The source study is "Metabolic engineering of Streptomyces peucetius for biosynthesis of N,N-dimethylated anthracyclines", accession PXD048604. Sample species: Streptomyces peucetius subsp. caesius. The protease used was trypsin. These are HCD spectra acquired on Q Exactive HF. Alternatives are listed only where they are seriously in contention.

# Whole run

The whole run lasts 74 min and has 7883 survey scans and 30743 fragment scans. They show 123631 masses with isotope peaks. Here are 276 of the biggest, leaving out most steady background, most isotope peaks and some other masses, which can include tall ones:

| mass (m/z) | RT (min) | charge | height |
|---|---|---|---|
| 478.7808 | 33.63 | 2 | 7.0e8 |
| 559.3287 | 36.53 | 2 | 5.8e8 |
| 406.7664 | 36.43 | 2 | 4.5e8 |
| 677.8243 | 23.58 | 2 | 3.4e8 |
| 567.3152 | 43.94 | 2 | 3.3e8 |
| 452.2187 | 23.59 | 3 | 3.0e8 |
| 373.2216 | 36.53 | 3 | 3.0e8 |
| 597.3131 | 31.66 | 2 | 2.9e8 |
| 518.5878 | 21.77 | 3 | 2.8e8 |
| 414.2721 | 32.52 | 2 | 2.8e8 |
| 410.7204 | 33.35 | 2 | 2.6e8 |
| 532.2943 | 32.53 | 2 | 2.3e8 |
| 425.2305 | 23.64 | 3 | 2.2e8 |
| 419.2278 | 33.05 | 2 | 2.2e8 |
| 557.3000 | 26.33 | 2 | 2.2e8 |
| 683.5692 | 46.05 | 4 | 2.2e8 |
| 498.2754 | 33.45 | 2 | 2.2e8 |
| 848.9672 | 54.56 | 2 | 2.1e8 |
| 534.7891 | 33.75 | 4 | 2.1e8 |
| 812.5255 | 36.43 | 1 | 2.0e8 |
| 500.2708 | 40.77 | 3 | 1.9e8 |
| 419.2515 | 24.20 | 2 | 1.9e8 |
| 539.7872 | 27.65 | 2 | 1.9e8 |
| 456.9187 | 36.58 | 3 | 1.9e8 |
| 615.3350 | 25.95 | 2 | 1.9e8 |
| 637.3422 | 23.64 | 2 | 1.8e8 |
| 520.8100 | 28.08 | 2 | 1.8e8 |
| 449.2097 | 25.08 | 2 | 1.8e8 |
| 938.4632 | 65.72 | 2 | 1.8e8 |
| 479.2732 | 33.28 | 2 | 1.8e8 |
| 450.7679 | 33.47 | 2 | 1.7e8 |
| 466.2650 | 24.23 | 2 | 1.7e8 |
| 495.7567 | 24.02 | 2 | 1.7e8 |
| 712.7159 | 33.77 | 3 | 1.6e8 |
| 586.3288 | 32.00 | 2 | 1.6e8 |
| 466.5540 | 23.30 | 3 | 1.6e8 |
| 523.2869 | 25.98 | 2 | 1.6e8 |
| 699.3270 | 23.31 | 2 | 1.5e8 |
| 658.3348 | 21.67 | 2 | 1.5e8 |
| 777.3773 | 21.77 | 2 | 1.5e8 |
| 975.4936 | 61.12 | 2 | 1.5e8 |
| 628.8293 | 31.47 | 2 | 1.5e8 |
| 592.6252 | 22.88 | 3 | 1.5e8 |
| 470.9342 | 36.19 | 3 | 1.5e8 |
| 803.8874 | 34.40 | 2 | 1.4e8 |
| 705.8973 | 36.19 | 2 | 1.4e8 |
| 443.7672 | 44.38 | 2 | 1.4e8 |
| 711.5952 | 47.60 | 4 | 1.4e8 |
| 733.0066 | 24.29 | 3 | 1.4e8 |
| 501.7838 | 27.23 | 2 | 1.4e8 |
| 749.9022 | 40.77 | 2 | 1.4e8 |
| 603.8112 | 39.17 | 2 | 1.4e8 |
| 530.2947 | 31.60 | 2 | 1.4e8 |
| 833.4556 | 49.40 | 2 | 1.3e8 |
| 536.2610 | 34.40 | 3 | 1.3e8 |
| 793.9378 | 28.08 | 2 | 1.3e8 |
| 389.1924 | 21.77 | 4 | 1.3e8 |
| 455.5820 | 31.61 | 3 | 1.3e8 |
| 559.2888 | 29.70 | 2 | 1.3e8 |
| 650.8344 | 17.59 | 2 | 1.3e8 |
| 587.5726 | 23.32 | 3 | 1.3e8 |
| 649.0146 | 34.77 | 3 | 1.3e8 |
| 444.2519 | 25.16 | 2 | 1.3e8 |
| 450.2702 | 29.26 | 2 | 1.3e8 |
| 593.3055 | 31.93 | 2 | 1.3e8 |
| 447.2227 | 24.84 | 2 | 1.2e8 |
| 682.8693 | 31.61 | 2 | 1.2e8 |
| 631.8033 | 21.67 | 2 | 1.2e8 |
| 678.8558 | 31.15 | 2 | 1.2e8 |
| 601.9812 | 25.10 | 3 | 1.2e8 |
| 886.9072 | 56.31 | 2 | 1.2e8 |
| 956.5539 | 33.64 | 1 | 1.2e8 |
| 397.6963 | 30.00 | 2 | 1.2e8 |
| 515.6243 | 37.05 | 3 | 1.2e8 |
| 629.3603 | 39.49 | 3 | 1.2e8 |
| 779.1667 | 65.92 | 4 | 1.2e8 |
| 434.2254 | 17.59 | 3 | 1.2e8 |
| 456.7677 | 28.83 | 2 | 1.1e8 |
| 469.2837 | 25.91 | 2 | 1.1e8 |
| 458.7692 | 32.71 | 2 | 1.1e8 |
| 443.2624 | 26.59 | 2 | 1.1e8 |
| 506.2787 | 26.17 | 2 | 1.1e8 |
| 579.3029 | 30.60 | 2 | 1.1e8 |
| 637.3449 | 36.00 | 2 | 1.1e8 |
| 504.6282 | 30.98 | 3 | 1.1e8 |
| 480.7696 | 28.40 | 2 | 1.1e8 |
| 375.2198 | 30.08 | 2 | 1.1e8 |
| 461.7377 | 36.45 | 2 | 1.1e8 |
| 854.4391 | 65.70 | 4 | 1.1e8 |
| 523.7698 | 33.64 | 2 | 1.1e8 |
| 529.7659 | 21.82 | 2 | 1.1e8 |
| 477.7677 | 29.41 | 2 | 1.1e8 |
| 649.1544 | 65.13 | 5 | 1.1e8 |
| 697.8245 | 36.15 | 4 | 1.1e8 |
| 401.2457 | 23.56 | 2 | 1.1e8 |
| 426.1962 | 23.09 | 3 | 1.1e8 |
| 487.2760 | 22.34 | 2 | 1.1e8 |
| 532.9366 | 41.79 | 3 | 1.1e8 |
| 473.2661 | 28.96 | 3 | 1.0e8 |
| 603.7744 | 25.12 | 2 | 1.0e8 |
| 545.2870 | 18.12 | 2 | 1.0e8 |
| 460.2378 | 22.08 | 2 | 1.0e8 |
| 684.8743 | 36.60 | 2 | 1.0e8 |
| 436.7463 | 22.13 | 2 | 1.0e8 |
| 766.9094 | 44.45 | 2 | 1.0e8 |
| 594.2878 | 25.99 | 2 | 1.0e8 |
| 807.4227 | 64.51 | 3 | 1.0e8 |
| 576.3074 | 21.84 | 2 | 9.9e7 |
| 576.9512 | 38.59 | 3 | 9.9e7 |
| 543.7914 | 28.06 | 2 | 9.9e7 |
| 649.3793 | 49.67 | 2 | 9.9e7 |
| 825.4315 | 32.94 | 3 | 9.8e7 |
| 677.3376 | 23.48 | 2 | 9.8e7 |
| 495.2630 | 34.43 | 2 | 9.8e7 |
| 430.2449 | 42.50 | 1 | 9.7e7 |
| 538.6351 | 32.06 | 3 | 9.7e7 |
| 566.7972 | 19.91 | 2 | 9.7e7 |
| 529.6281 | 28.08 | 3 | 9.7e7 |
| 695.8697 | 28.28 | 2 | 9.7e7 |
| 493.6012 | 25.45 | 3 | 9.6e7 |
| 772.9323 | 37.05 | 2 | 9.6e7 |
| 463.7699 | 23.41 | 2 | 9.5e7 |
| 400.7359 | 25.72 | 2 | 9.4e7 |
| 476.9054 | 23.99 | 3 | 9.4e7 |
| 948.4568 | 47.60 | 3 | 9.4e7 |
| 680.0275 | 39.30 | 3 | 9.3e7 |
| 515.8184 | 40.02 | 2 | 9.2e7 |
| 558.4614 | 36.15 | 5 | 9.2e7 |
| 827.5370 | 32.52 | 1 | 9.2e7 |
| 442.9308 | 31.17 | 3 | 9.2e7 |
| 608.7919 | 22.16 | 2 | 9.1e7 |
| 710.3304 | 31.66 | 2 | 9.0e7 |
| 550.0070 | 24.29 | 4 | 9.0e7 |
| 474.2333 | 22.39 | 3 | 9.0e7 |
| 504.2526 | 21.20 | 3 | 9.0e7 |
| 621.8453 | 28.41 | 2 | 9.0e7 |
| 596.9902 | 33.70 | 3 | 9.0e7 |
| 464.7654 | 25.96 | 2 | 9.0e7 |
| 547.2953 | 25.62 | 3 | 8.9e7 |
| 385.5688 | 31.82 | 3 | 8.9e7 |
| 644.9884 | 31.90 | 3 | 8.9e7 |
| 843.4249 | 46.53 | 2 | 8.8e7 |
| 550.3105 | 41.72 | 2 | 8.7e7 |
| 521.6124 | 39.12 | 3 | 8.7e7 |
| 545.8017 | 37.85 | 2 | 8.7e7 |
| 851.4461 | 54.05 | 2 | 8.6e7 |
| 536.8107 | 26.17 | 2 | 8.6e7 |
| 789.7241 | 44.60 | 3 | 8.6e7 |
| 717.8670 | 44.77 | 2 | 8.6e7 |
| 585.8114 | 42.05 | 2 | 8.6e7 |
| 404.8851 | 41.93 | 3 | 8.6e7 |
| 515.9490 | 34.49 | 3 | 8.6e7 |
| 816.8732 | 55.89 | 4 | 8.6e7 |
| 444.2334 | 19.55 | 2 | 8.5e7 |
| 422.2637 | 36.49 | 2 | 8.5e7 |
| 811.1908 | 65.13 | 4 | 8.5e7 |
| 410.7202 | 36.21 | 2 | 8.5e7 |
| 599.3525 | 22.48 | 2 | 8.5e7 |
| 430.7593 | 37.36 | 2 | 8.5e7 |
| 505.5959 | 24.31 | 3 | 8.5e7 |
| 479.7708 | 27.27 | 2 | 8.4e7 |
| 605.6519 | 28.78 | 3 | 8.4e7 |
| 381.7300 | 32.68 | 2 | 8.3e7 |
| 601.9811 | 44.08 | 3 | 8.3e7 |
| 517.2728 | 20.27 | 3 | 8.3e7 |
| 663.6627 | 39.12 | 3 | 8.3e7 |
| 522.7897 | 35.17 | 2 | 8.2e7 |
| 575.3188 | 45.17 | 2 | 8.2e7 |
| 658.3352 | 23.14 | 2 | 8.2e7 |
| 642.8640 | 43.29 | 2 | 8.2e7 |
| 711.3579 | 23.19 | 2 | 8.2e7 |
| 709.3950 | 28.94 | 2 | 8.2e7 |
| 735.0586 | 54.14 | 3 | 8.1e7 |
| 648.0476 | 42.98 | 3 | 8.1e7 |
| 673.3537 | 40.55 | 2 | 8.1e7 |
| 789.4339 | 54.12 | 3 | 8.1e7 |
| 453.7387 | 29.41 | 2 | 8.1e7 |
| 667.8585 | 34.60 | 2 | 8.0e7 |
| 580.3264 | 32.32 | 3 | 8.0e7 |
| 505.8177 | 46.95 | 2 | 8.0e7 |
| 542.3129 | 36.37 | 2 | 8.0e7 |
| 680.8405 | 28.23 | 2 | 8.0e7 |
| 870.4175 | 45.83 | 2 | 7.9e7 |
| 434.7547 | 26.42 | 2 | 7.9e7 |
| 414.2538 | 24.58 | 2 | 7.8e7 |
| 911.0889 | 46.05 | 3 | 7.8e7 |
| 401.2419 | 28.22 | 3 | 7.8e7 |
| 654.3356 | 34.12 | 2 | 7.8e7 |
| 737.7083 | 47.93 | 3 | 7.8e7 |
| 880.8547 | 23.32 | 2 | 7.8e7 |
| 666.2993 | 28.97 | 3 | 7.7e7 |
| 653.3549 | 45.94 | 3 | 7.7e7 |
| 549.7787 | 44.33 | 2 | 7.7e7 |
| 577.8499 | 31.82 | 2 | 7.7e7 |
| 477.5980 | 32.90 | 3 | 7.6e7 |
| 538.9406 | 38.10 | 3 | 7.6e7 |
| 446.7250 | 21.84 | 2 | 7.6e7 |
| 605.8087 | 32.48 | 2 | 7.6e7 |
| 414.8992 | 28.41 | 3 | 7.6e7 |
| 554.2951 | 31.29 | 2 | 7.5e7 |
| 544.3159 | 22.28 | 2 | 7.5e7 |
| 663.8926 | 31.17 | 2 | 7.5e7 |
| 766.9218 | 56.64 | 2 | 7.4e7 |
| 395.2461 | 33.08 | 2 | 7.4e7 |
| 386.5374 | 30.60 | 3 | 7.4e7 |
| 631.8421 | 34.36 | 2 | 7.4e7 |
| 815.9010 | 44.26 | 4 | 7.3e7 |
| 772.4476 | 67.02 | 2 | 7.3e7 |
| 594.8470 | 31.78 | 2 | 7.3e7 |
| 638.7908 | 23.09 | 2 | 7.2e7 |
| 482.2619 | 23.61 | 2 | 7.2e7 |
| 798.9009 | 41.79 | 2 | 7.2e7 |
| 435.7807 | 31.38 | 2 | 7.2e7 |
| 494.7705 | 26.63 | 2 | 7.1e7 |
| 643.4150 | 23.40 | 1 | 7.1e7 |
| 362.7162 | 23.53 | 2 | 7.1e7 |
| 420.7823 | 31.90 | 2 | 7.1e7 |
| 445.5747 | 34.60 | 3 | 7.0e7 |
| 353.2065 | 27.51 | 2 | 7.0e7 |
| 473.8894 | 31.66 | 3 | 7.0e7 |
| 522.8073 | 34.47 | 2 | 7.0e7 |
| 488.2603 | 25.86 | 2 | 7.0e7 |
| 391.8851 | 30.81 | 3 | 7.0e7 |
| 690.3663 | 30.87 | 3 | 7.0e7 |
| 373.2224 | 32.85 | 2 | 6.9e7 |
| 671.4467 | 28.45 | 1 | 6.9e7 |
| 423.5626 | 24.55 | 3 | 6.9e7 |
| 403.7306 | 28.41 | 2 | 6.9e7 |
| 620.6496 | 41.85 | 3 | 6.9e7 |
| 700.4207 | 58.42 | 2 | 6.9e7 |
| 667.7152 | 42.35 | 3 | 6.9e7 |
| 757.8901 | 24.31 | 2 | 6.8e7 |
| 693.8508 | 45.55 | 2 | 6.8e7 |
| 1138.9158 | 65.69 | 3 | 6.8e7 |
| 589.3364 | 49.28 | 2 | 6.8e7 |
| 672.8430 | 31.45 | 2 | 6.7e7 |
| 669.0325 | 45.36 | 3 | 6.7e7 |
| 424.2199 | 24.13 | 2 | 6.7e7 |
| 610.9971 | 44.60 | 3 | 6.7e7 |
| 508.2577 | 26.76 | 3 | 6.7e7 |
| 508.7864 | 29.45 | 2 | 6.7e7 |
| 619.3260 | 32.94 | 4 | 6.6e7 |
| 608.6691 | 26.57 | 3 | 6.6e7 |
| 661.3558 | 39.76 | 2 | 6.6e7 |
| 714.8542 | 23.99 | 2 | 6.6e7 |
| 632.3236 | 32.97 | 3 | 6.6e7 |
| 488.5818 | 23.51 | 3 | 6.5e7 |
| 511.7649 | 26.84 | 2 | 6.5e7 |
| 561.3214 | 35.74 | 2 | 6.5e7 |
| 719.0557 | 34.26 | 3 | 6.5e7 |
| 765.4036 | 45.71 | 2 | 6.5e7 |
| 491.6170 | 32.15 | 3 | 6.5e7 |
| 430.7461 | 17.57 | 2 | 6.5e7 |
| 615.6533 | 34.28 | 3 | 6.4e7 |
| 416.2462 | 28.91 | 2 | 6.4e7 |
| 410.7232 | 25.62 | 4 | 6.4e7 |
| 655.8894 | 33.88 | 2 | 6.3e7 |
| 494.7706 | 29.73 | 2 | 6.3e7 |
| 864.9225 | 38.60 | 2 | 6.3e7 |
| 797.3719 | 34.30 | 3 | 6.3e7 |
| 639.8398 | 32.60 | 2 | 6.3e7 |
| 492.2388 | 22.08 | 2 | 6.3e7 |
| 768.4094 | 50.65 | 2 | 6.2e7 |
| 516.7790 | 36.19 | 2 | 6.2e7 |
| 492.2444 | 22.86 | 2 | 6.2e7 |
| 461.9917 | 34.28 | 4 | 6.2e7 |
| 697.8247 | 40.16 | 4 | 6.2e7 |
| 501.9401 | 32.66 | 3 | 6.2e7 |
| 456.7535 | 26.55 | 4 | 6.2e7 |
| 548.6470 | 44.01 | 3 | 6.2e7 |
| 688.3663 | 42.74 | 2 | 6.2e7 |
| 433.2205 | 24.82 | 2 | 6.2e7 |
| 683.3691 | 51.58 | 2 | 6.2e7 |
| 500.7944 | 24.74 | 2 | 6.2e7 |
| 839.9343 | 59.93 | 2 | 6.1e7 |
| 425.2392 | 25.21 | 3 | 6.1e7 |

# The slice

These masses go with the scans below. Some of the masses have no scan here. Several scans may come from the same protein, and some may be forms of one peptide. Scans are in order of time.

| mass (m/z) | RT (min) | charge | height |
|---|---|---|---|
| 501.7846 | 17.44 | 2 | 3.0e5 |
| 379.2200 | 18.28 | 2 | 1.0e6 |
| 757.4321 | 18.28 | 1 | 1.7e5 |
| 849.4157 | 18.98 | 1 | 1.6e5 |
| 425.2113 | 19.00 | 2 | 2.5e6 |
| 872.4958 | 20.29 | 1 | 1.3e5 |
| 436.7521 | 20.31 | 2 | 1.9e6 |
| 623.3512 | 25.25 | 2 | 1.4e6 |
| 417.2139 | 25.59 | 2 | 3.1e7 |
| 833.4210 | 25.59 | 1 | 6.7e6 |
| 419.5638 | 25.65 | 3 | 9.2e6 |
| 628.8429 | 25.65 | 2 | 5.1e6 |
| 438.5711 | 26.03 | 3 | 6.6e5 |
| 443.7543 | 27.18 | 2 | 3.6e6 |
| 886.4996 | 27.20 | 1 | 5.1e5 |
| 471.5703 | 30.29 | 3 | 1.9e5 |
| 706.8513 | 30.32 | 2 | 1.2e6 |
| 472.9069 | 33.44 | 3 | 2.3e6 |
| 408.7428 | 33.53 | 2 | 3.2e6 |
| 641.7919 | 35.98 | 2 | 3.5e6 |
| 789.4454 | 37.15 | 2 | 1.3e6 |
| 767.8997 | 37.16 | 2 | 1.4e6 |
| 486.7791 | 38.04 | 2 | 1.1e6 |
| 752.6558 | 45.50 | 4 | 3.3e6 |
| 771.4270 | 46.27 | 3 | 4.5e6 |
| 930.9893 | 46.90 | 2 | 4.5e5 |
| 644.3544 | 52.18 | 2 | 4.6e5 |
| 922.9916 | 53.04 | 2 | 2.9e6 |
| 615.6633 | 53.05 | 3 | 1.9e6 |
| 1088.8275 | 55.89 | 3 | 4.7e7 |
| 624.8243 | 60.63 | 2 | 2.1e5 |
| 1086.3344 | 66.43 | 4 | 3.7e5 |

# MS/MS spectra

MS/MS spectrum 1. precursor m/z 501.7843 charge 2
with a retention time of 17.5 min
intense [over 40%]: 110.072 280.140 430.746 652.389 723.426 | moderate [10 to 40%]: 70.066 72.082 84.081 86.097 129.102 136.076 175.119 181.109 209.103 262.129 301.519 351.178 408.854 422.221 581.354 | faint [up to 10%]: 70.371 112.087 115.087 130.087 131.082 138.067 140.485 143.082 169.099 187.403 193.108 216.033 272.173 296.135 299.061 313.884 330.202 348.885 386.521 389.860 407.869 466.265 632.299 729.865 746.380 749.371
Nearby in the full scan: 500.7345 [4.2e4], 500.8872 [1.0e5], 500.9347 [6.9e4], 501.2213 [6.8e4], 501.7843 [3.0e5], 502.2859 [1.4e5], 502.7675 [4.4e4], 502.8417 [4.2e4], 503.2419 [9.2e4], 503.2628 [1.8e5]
What each peak is: y1+ = 175.119, y5+ = 581.354, y6+ = 652.389, y7+ = 723.426, y8++ = 430.746, y9++ = 466.265, b2+ = 143.082, b3+ = 280.140, b4+ = 351.178, b3-H2O+ = 262.129, a2+ = 115.087, internal AH-CO = 181.109, internal AH = 209.103, V immonium = 72.082, L/I immonium = 86.097, H immonium = 110.072, R-NH3 immonium = 112.087
Plausible peptides: {"AAHAAGVLHR": "99%"}

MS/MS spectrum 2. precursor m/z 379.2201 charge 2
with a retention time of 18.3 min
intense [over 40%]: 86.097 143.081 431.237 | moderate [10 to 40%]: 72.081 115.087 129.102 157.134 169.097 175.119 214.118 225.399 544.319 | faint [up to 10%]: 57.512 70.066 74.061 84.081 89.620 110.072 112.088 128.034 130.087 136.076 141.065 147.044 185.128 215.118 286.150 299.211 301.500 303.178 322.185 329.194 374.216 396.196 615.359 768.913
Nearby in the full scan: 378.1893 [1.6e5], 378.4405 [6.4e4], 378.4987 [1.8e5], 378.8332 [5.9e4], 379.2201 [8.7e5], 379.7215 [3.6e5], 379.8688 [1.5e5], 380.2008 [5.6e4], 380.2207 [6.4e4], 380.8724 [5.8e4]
What each peak is: y1+ = 175.119, y3+ = 303.178, y4+ = 374.216, y5+ = 431.237, y6+ = 544.319, y7+ = 615.359, b2+ = 143.081, b3+ = 214.118, y3-NH3+ = 286.150, a2+ = 115.087, internal AI-CO = 157.134, internal AI = 185.128, L/I immonium = 86.097, R-NH3 immonium = 112.088
Plausible peptides: {"AAAIGAAGR": "95%"}

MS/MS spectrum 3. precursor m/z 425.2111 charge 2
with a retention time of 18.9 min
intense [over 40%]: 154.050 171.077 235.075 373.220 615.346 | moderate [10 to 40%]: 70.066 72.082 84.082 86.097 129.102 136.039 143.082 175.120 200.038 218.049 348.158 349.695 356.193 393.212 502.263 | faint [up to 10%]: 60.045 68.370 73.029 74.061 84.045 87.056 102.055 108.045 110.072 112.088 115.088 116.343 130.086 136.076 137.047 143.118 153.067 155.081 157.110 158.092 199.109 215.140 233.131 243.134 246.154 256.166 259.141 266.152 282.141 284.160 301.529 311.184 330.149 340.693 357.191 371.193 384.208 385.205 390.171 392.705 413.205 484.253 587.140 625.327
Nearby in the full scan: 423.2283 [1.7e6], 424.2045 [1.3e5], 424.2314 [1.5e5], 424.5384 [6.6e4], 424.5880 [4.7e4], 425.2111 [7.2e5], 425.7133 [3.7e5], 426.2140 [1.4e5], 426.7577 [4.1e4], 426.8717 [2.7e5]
What each peak is: y1+ = 175.120, y3+ = 373.220, y4+ = 502.263, y5+ = 615.346, b2+ = 235.075, b3+ = 348.158, y1-H2O+ = 157.110, y1-NH3+ = 158.092, y2-NH3+ = 259.141, y3-NH3+ = 356.193, y4-H2O+ = 484.253, b2-CH4SO+ = 171.077, b3-CH4SO+ = 284.160, b3-H2O+ = 330.149, b4-CH4SO+ = 413.205, a1+ = 60.045, prec-CH4SO++ = 393.212, internal PT = 199.109, internal LE-CO = 215.140, internal LE = 243.134, internal M[Oxidation]LE = 390.171, P immonium = 70.066, T immonium = 74.061, E-H2O immonium = 84.045, L/I immonium = 86.097, E immonium = 102.055, R-NH3 immonium = 112.088
Plausible peptides: {"SM[Oxidation]LEPTR": "99%"}

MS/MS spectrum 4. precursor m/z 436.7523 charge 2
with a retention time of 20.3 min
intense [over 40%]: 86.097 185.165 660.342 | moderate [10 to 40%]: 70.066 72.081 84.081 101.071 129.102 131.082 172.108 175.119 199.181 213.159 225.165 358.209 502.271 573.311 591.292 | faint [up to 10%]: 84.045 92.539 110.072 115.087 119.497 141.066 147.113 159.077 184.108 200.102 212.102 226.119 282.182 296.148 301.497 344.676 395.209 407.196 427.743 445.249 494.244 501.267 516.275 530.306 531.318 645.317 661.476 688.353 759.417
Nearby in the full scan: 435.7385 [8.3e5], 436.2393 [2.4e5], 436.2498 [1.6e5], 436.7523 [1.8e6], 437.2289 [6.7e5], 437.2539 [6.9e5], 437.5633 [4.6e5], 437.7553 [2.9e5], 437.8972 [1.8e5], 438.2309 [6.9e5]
What each peak is: y1+ = 175.119, y5+ = 445.249, y6+ = 502.271, y7+ = 573.311, y8+ = 660.342, y9+ = 759.417, b2+ = 213.159, b3-H2O+ = 282.182, a2+ = 185.165, prec-H2O++ = 427.743, internal SA-CO = 131.082, internal SA-H2O = 141.066, internal SA = 159.077, V immonium = 72.081, L/I immonium = 86.097
Plausible peptides: {"LVSAGGGGVR": "99%"}

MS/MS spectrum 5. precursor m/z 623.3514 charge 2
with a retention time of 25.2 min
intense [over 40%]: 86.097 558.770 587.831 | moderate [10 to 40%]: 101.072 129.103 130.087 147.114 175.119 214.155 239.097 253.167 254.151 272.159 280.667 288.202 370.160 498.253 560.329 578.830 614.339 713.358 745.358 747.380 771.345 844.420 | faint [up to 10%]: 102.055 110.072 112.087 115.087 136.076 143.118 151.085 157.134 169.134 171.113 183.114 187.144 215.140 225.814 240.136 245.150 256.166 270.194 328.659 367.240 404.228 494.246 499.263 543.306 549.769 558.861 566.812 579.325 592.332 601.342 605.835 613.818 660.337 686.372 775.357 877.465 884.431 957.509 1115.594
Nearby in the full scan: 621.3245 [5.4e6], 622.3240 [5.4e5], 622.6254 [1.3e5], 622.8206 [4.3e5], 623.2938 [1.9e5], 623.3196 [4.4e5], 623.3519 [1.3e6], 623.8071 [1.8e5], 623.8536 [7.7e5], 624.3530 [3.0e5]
What each peak is: y4+ = 404.228, y5+ = 560.329, y11++ = 566.812, b2+ = 171.113, b3+ = 272.159, b7+ = 686.372, b11++ = 578.830, y5-NH3+ = 543.306, y7-NH3+ = 745.358, y8-NH3+ = 844.420, y9-NH3+ = 957.509, y11-NH3+ = 1115.594, b3-H2O+ = 254.151, b4-H2O+ = 367.240, a2+ = 143.118, prec-H2O++ = 614.339, L/I immonium = 86.097, R-NH3 immonium = 112.087
Plausible peptides: {"IGTLVSDRGTRA": "95%"}

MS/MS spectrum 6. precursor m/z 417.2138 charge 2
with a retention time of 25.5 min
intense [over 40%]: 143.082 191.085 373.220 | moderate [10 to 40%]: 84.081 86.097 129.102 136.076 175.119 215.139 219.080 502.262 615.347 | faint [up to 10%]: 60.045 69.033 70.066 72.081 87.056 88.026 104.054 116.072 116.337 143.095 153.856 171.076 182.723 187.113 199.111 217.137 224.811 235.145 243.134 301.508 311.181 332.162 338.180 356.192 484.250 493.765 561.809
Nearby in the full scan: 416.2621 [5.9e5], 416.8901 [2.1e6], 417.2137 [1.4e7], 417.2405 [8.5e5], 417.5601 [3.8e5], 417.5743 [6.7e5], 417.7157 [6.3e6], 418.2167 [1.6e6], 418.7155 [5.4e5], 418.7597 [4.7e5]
Compared with scan 3, the neutral mass is about 15.99 Da lighter. Shared peaks include scan 3's y1+, y3+, y4+ and y5+. Shifted by that mass: that scan's b2+ to 219.080, b3+ to 332.162.
What each peak is: y1+ = 175.119, y3+ = 373.220, y4+ = 502.262, y5+ = 615.347, b2+ = 219.080, b3+ = 332.162, y3-NH3+ = 356.192, y4-H2O+ = 484.250, a1+ = 60.045, a2+ = 191.085, internal LE-CO = 215.139, internal LE = 243.134, P immonium = 70.066, L/I immonium = 86.097, M immonium = 104.054
Plausible peptides: {"SMLEPTR": "98%"}

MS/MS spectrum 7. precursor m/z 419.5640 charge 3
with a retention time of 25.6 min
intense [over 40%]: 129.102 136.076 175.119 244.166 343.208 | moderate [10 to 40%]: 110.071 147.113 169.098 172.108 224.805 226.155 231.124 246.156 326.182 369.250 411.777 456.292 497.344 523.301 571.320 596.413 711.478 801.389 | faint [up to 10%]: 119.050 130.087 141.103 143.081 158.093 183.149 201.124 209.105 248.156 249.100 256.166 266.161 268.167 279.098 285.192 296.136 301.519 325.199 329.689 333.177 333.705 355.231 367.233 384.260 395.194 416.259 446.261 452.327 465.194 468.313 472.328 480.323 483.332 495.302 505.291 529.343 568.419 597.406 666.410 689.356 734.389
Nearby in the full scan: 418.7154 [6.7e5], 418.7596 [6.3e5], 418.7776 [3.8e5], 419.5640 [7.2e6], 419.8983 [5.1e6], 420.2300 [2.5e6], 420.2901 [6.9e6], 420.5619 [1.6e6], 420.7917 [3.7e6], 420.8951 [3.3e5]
What each peak is: y1+ = 175.119, y2+ = 246.156, y3+ = 343.208, y3++ = 172.108, y4+ = 456.292, y5+ = 571.320, y6+ = 734.389, b2+ = 266.161, b5+ = 523.301, b7+ = 801.389, y1-NH3+ = 158.093, y3-H2O+ = 325.199, y3-NH3+ = 326.182, b5-H2O+ = 505.291, a5+ = 495.302, internal PA-CO = 141.103, internal PA = 169.098, internal HA = 209.105, internal YD = 279.098, internal HAS = 296.136, H immonium = 110.071, Y immonium = 136.076
Plausible peptides: {"KHASVYDLPAR": "99%"}

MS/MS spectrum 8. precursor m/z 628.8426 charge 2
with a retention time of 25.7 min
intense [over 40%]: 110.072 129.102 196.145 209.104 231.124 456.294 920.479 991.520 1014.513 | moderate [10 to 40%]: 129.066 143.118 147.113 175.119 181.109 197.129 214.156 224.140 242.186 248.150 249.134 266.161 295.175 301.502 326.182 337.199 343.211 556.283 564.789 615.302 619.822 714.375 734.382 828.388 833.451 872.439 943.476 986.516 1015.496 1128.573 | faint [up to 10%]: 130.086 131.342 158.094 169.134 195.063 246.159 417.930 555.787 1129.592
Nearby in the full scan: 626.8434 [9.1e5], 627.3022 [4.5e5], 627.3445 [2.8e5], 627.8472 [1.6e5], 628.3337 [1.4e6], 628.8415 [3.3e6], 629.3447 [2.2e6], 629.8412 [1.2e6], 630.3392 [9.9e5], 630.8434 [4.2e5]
The same neutral mass as scan 7, at another charge and at about the same time. The peaks in common include scan 7's b2+, y1+, y2+, y3+, y4+ and y6+.
What each peak is: y1+ = 175.119, y2+ = 246.159, y3+ = 343.211, y4+ = 456.294, y6+ = 734.382, y7+ = 833.451, y8+ = 920.479, y9+ = 991.520, y10+ = 1128.573, y10++ = 564.789, b2+ = 266.161, b3+ = 337.199, y1-NH3+ = 158.094, y3-NH3+ = 326.182, y10-H2O++ = 555.787, y10-NH3++ = 556.283, b2-H2O+ = 248.150, b2-NH3+ = 249.134, internal HA-CO = 181.109, internal HA = 209.104, H immonium = 110.072
Plausible peptides: {"KHASVYDLPAR": "99%"}

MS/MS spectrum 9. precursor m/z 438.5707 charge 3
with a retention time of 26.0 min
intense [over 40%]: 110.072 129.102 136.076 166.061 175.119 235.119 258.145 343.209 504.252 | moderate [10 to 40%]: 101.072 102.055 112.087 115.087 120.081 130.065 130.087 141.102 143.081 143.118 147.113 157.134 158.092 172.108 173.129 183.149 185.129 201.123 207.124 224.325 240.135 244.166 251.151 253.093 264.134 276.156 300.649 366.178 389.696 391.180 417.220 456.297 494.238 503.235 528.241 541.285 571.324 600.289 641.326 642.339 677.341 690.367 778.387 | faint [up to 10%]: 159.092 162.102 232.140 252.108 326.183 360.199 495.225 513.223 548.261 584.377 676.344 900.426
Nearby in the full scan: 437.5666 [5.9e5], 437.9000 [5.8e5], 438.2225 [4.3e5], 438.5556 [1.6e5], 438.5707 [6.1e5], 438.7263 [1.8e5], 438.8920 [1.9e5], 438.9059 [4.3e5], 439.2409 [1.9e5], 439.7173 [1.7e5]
What each peak is: y1+ = 175.119, y3+ = 343.209, y3++ = 172.108, y4+ = 456.297, y5+ = 571.324, y1-NH3+ = 158.092, y3-NH3+ = 326.183, internal ASV-H2O = 240.135, internal ASV = 258.145, H immonium = 110.072, R-NH3 immonium = 112.087, Y immonium = 136.076
Plausible peptides: {"KH[Carbamidomethyl]ASVYDLPAR": "35%"}

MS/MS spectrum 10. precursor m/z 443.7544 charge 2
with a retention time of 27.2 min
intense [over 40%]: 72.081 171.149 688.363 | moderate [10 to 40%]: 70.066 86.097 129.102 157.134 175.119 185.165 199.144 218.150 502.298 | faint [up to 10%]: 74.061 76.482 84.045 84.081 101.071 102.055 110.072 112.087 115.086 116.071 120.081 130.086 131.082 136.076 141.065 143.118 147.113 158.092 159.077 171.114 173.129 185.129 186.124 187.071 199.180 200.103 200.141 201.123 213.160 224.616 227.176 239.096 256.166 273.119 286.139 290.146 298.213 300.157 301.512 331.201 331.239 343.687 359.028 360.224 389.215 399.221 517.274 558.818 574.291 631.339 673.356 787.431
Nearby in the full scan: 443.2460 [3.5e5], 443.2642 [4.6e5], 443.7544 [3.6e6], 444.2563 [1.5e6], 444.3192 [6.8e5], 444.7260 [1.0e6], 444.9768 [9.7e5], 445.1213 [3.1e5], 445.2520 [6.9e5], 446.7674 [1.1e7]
What each peak is: y1+ = 175.119, y2+ = 290.146, y3+ = 389.215, y4+ = 502.298, y5+ = 631.339, y6+ = 688.363, y7+ = 787.431, b2+ = 199.144, b3+ = 256.166, y1-NH3+ = 158.092, y2-NH3+ = 273.119, a2+ = 171.149, internal GE-CO = 159.077, internal IV-CO = 185.165, internal GE = 187.071, internal IV = 213.160, internal VGE = 286.139, internal GEI = 300.157, internal VGEI = 399.221, V immonium = 72.081, E-H2O immonium = 84.045, L/I immonium = 86.097, E immonium = 102.055, R-NH3 immonium = 112.087
Plausible peptides: {"VVGEIVDR": "99%"}

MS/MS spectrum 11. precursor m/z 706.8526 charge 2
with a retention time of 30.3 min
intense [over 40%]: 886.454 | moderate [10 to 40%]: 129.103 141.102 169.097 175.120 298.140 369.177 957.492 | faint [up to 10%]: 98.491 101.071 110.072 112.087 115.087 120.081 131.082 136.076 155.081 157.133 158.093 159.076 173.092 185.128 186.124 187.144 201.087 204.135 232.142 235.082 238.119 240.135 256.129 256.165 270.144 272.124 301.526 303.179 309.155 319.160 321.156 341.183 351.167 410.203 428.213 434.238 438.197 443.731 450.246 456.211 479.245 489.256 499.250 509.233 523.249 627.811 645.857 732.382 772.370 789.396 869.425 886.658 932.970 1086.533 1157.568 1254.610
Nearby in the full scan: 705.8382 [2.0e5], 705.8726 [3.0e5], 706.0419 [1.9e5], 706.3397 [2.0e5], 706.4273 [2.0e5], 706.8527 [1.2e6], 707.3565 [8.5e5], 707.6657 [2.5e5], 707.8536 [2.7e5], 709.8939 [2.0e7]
What each peak is: y1+ = 175.120, y2+ = 232.142, y3+ = 303.179, y4+ = 450.246, y7+ = 732.382, y8+ = 789.396, y9+ = 886.454, y9++ = 443.731, y10+ = 957.492, y10++ = 479.245, y11+ = 1086.533, y12+ = 1157.568, y13+ = 1254.610, y13++ = 627.811, b2+ = 159.076, b3+ = 256.129, b5+ = 456.211, y1-NH3+ = 158.093, y8-NH3+ = 772.370, y9-NH3+ = 869.425, b3-H2O+ = 238.119, b4-H2O+ = 309.155, b5-H2O+ = 438.197, b6-H2O+ = 509.233, a2+ = 131.082, a5+ = 428.213, internal AP-CO = 141.102, internal PG = 155.081, internal AP = 169.097, internal AE-CO = 173.092, internal AE = 201.087, internal APA = 240.135, internal AEA = 272.124, internal PAE = 298.140, internal APAE = 369.177, internal PAEAPG = 523.249, Q immonium = 101.071, R-NH3 immonium = 112.087, F immonium = 120.081
Plausible peptides: {"SAPAEAPGPGQFAGR": "99%"}

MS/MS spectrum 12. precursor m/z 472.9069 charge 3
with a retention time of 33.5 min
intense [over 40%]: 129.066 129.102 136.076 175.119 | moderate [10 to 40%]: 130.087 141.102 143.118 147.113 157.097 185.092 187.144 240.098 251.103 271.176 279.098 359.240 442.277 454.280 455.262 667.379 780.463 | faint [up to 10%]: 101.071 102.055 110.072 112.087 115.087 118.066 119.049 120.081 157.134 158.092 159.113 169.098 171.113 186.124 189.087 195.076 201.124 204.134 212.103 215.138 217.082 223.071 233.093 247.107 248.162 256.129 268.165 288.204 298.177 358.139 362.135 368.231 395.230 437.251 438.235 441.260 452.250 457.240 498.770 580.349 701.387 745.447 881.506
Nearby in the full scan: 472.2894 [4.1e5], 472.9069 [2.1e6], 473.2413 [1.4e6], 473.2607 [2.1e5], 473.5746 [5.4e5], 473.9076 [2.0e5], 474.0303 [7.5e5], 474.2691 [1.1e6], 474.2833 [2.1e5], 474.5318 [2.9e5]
What each peak is: no ion series assigned
Plausible peptides: unknown

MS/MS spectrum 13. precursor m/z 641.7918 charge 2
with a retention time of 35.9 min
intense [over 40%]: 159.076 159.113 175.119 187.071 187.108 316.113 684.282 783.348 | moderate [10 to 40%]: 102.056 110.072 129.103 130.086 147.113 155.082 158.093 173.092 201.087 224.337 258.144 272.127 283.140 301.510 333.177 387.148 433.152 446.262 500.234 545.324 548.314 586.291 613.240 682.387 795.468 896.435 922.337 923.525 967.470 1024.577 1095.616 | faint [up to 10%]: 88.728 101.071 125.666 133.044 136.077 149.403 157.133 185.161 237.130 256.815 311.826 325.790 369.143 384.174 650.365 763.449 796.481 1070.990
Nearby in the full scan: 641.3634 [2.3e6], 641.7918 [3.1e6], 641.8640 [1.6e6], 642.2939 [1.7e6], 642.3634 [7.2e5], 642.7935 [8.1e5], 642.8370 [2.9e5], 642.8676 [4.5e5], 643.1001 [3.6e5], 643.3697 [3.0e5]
What each peak is: y1+ = 175.119, y4+ = 613.240, y5+ = 684.282, y6+ = 783.348, y7+ = 896.435, y8+ = 967.470, b2+ = 187.071, b3+ = 316.113, b4+ = 387.148, b5+ = 500.234, y1-NH3+ = 158.093, y3-NH3+ = 433.152, b4-H2O+ = 369.143, a2+ = 159.076, internal AE-CO = 173.092, internal AE = 201.087, E immonium = 102.056, C(cam) immonium = 133.044, Y immonium = 136.077
Plausible peptides: {"DAEALVAYC[Carbamidomethyl]DR": "99%"}
Likely interfering peptide: SVATQLHVLGEK, charge 2, m/z 641.36; its peaks: y1+ = 147.113, b2+ = 187.108, b3+ = 258.144, y3+ = 333.177, y4+ = 446.262, y6+ = 682.387, y7+ = 795.468, y8+ = 923.525, y9+ = 1024.577, y10+ = 1095.616

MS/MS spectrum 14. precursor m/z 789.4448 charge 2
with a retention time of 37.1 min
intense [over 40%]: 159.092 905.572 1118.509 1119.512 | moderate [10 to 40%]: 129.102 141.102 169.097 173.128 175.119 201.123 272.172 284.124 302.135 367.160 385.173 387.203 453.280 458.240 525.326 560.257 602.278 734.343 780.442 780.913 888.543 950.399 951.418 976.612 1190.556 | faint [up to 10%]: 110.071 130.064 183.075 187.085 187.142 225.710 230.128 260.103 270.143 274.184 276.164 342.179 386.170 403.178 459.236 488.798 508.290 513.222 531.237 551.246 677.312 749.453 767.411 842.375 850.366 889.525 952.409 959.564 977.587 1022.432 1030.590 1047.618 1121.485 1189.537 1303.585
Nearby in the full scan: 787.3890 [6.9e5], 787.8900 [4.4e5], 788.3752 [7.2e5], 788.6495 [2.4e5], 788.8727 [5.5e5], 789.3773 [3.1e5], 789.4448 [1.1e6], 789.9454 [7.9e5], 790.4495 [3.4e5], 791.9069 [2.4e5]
What each peak is: y1+ = 175.119, y2+ = 272.172, y4+ = 525.326, y8+ = 905.572, y8++ = 453.280, y9+ = 976.612, y9++ = 488.798, b3+ = 302.135, b4+ = 403.178, b5+ = 531.237, b6+ = 602.278, y4-NH3+ = 508.290, y8-NH3+ = 888.543, y9-NH3+ = 959.564, b2-H2O+ = 183.075, b3-H2O+ = 284.124, b4-H2O+ = 385.173, b5-H2O+ = 513.222, prec-H2O++ = 780.442, prec-NH3++ = 780.913
Plausible peptides: {"[Acetyl]-SATTQAAPIAVPRPR": "99%"}

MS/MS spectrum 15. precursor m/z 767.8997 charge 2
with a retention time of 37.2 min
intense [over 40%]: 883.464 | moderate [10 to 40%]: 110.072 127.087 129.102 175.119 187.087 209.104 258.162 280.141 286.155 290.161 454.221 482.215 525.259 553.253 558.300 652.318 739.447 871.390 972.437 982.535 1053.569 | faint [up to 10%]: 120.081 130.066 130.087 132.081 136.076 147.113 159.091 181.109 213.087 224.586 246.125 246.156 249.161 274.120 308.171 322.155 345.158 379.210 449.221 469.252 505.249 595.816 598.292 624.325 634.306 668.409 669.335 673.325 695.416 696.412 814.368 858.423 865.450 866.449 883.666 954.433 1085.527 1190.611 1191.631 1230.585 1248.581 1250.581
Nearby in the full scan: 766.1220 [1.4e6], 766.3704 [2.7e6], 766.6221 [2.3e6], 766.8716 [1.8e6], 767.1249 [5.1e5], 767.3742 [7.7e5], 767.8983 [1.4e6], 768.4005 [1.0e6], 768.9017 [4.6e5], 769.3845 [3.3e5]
What each peak is: y1+ = 175.119, y6+ = 558.300, y7+ = 673.325, y9+ = 883.464, y10+ = 982.535, y11+ = 1053.569, y12+ = 1190.611, y12++ = 595.816, b2+ = 274.120, b3+ = 345.158, b4+ = 482.215, b5+ = 553.253, b6+ = 652.318, y9-H2O+ = 865.450, y9-NH3+ = 866.449, b6-H2O+ = 634.306, a2+ = 246.125, a4+ = 454.221, a5+ = 525.259, a6+ = 624.325, internal AH-CO = 181.109, internal AH = 209.104, internal AHA = 280.141, internal HAV = 308.171, internal AHAV = 379.210, H immonium = 110.072, W immonium = 159.091
Plausible peptides: {"SWAHAVPLDGGPATR": "90%"}

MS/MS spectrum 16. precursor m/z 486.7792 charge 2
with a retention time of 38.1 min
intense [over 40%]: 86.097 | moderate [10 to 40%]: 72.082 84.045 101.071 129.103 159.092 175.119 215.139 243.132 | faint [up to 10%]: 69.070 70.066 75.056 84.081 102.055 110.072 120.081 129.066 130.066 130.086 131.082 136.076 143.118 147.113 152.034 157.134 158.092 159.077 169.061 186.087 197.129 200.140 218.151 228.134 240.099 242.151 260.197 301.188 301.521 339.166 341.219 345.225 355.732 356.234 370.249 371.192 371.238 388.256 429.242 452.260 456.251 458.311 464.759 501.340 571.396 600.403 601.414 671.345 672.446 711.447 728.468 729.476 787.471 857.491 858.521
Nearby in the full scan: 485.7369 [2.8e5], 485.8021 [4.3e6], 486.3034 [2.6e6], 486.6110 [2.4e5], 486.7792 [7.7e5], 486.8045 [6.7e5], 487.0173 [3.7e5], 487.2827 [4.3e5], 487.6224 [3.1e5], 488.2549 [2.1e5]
What each peak is: y1+ = 175.119, y3+ = 345.225, y4+ = 458.311, y5+ = 571.396, y6+ = 672.446, y7+ = 787.471, b2+ = 186.087, b2-NH3+ = 169.061, a2+ = 158.092, Q-NH3 immonium = 84.045, L/I immonium = 86.097, Q immonium = 101.071
Plausible peptides: {"GQDTIIGLR": "99%"}

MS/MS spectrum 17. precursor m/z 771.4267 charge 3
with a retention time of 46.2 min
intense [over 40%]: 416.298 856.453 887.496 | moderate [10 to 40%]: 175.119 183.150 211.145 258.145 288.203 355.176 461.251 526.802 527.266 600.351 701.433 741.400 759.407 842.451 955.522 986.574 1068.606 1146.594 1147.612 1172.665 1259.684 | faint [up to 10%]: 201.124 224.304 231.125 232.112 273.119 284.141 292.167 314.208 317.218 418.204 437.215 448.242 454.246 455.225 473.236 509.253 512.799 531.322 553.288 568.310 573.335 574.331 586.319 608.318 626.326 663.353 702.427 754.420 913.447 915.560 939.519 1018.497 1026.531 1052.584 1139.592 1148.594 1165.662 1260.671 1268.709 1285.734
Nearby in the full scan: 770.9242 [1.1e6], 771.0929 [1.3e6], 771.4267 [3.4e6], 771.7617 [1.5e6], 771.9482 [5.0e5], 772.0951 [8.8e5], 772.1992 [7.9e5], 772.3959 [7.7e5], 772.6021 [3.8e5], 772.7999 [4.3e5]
What each peak is: y3+ = 416.298, y4+ = 531.322, y6+ = 701.433, y8+ = 887.496, y9+ = 986.574, y10+ = 1146.594, y11+ = 1259.684, b7+ = 741.400, b8+ = 842.451, b9+ = 939.519, b10+ = 1052.584, b10++ = 526.802, b11+ = 1165.662, b12++ = 663.353, b5-H2O+ = 553.288, b9-H2O++ = 461.251, b11-H2O++ = 574.331
Plausible peptides: {"AAYKHGLTPILC[Carbamidomethyl]VGEGLDIRK with an M+1 precursor": "99%"}

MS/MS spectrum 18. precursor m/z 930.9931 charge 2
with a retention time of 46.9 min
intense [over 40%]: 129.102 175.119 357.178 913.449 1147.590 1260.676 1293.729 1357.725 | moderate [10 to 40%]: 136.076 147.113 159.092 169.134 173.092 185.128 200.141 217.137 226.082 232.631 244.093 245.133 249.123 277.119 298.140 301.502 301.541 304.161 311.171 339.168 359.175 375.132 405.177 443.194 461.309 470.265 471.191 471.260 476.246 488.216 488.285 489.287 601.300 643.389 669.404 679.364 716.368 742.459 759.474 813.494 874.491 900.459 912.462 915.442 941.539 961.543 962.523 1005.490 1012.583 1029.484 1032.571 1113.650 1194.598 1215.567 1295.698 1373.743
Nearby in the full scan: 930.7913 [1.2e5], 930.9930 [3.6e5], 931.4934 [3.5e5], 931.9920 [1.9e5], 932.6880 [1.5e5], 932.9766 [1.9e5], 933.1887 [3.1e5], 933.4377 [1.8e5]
What each peak is: y1+ = 175.119, y7+ = 643.389, y8+ = 742.459, y9+ = 813.494, y11+ = 1012.583, y12+ = 1113.650, y13+ = 1260.676, y14+ = 1357.725, y14++ = 679.364, b2+ = 277.119, b4+ = 405.177, b6+ = 601.300, y14-CH4SO+ = 1293.729, a2+ = 249.123, internal EAGV = 357.178
Plausible peptides: {"FEAGVPM[Oxidation]TAQAVGLGAAVR": "90%"}

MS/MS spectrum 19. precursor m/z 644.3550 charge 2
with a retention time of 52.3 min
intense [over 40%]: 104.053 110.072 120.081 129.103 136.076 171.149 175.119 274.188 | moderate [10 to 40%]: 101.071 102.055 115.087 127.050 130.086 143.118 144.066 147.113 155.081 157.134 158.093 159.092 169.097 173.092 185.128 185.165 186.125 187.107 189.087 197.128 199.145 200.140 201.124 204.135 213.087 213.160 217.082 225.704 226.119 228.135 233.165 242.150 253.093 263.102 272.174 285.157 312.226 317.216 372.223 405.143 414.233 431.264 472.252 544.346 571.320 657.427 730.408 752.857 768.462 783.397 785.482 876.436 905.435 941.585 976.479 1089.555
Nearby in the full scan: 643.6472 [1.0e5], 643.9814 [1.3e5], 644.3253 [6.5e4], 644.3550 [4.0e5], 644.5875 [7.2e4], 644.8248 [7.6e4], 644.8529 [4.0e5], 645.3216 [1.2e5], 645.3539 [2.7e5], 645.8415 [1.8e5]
What each peak is: y1+ = 175.119, y2+ = 274.188, y7+ = 905.435, y8+ = 976.479, y9+ = 1089.555, b2+ = 199.145, b3+ = 312.226, y1-NH3+ = 158.093, a2+ = 171.149, E immonium = 102.055, M immonium = 104.053
Plausible peptides: {"VVIAEELEMVR": "65%"}

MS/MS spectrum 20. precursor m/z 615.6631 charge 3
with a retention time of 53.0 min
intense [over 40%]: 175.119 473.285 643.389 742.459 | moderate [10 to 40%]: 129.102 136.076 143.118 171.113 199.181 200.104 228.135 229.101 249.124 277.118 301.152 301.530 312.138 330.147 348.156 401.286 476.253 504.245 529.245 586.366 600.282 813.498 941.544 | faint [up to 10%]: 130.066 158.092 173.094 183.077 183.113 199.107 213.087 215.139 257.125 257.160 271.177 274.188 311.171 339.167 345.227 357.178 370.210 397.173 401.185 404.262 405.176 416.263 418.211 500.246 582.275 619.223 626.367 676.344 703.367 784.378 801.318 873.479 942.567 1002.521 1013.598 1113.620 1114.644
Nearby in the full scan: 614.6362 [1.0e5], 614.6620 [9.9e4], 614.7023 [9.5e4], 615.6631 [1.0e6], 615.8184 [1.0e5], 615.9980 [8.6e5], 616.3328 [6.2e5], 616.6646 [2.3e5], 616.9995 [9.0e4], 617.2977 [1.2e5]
Against scan 18, the neutral mass is about 16.00 Da lighter. The peaks in common include that scan's b2+, b4+, y1+, y7+, y8+ and y9+.
What each peak is: y1+ = 175.119, y2+ = 274.188, y3+ = 345.227, y4+ = 416.263, y5+ = 473.285, y6+ = 586.366, y7+ = 643.389, y8+ = 742.459, y9+ = 813.498, y10+ = 941.544, b2+ = 277.118, b3+ = 348.156, b4+ = 405.176, b5+ = 504.245, y1-NH3+ = 158.092, y2-NH3+ = 257.160, y7-NH3+ = 626.367, b3-H2O+ = 330.147, a2+ = 249.124, a5+ = 476.253, internal AV-CO = 143.118, internal AV = 171.113, internal TA = 173.094, internal AQ = 200.104, internal AGV = 228.135, internal PM = 229.101, internal TAQ = 301.152, internal EAGV = 357.178, internal AQAV = 370.210, internal PMTA = 401.185, internal PMTAQ = 529.245, internal PMTAQA = 600.282
Plausible peptides: {"FEAGVPMTAQAVGLGAAVR": "99%"}

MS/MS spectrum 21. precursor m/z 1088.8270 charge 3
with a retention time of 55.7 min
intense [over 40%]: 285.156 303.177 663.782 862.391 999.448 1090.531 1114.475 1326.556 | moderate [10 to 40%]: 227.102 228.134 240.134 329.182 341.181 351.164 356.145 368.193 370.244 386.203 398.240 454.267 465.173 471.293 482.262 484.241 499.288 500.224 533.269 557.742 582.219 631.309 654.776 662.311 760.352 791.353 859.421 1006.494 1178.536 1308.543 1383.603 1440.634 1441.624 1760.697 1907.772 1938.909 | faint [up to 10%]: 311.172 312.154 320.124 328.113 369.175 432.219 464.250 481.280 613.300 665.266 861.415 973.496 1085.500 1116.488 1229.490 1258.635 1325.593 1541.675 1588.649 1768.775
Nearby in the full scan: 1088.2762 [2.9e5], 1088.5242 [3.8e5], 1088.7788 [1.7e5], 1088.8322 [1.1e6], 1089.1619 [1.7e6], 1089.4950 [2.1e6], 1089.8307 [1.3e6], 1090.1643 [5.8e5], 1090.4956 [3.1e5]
What each peak is: no ion series assigned
Plausible peptides: not identified

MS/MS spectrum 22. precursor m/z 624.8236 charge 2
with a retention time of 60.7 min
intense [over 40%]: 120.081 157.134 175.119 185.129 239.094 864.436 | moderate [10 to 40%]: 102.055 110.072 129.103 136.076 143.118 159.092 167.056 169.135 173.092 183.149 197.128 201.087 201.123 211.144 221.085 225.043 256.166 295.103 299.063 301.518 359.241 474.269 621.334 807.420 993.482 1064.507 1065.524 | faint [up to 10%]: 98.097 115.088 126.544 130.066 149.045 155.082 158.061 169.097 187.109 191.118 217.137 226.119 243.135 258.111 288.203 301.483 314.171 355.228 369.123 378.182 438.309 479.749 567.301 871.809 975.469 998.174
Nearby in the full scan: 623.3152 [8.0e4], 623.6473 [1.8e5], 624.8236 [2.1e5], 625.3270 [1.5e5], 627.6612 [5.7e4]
What each peak is: y1+ = 175.119, y2+ = 288.203, y3+ = 359.241, y4+ = 474.269, y5+ = 621.334, y6+ = 807.420, y7+ = 864.436, y8+ = 993.482, y9+ = 1064.507, b2+ = 185.129, b3+ = 256.166, y8-H2O+ = 975.469, a2+ = 157.134, internal AE-CO = 173.092, internal AE = 201.087, internal AEG = 258.111, internal LAE = 314.171, E immonium = 102.055, F immonium = 120.081, W immonium = 159.092
Plausible peptides: {"ALAEGWFDALR": "99%"}

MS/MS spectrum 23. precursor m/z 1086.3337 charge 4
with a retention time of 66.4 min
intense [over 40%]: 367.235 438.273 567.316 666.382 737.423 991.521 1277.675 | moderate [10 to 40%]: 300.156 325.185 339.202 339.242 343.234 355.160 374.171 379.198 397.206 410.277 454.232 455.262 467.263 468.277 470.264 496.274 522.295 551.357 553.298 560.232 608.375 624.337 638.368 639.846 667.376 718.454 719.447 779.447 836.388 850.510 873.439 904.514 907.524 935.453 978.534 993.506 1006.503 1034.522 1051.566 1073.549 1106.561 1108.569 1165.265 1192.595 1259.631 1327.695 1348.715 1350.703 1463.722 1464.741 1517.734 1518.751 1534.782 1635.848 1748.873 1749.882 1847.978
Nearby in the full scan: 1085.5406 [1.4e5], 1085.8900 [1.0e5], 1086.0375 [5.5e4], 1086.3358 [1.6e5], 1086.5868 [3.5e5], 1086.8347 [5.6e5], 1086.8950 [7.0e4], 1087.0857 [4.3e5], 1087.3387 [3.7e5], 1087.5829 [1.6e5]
What each peak is: no ion series assigned
Plausible peptides: not identified

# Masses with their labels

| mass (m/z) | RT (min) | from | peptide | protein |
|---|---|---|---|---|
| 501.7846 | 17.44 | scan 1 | AAHAAGVLHR | non-specific serine/threonine protein kinase (A0ABY6I5N0) |
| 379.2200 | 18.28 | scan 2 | AAAIGAAGR | - |
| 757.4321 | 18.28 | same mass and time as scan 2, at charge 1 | AAAIGAAGR | - |
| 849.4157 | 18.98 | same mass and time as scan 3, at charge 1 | SM[Oxidation]LEPTR | - |
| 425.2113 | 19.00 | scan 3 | SM[Oxidation]LEPTR | - |
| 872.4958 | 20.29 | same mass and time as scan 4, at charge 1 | LVSAGGGGVR | non-specific serine/threonine protein kinase (A0ABY6I5N0) |
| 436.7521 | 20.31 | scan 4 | LVSAGGGGVR | non-specific serine/threonine protein kinase (A0ABY6I5N0) |
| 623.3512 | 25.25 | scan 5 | IGTLVSDRGTRA | - |
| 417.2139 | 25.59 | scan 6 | SMLEPTR | - |
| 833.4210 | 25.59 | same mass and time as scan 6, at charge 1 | SMLEPTR | - |
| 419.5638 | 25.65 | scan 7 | KHASVYDLPAR | - |
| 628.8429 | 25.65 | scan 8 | KHASVYDLPAR | - |
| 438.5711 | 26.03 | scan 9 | KH[Carbamidomethyl]ASVYDLPAR (only a guess) | - |
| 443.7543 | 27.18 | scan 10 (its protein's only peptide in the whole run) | VVGEIVDR | serB (rests on one peptide) |
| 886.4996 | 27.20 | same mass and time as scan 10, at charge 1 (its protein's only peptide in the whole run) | VVGEIVDR | serB (rests on one peptide) |
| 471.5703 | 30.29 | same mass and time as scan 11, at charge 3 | SAPAEAPGPGQFAGR | - |
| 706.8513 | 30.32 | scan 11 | SAPAEAPGPGQFAGR | - |
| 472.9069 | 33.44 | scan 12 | unknown | - |
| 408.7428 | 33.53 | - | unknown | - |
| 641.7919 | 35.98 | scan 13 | DAEALVAYC[Carbamidomethyl]DR | - |
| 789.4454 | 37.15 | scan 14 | [Acetyl]-SATTQAAPIAVPRPR | - |
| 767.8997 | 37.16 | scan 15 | SWAHAVPLDGGPATR | - |
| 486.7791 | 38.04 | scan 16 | GQDTIIGLR | - |
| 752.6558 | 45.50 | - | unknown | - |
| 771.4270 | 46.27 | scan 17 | AAYKHGLTPILC[Carbamidomethyl]VGEGLDIRK with an M+1 precursor | - |
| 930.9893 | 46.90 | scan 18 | FEAGVPM[Oxidation]TAQAVGLGAAVR | - |
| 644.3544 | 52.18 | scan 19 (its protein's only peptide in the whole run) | VVIAEELEMVR (uncertain) | dnrN, if the peptide is right (rests on one peptide) |
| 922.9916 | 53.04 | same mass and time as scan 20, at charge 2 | FEAGVPMTAQAVGLGAAVR | - |
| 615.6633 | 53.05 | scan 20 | FEAGVPMTAQAVGLGAAVR | - |
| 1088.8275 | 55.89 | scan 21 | unknown | - |
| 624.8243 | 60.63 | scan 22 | ALAEGWFDALR | - |
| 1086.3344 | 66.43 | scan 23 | unknown | - |

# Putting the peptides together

- Scans 1 and 4: 2 peptides of non-specific serine/threonine protein kinase (OGH68_07310, A0ABY6I5N0). These scans cover residues 135-144 and 260-269 of its 345 residues.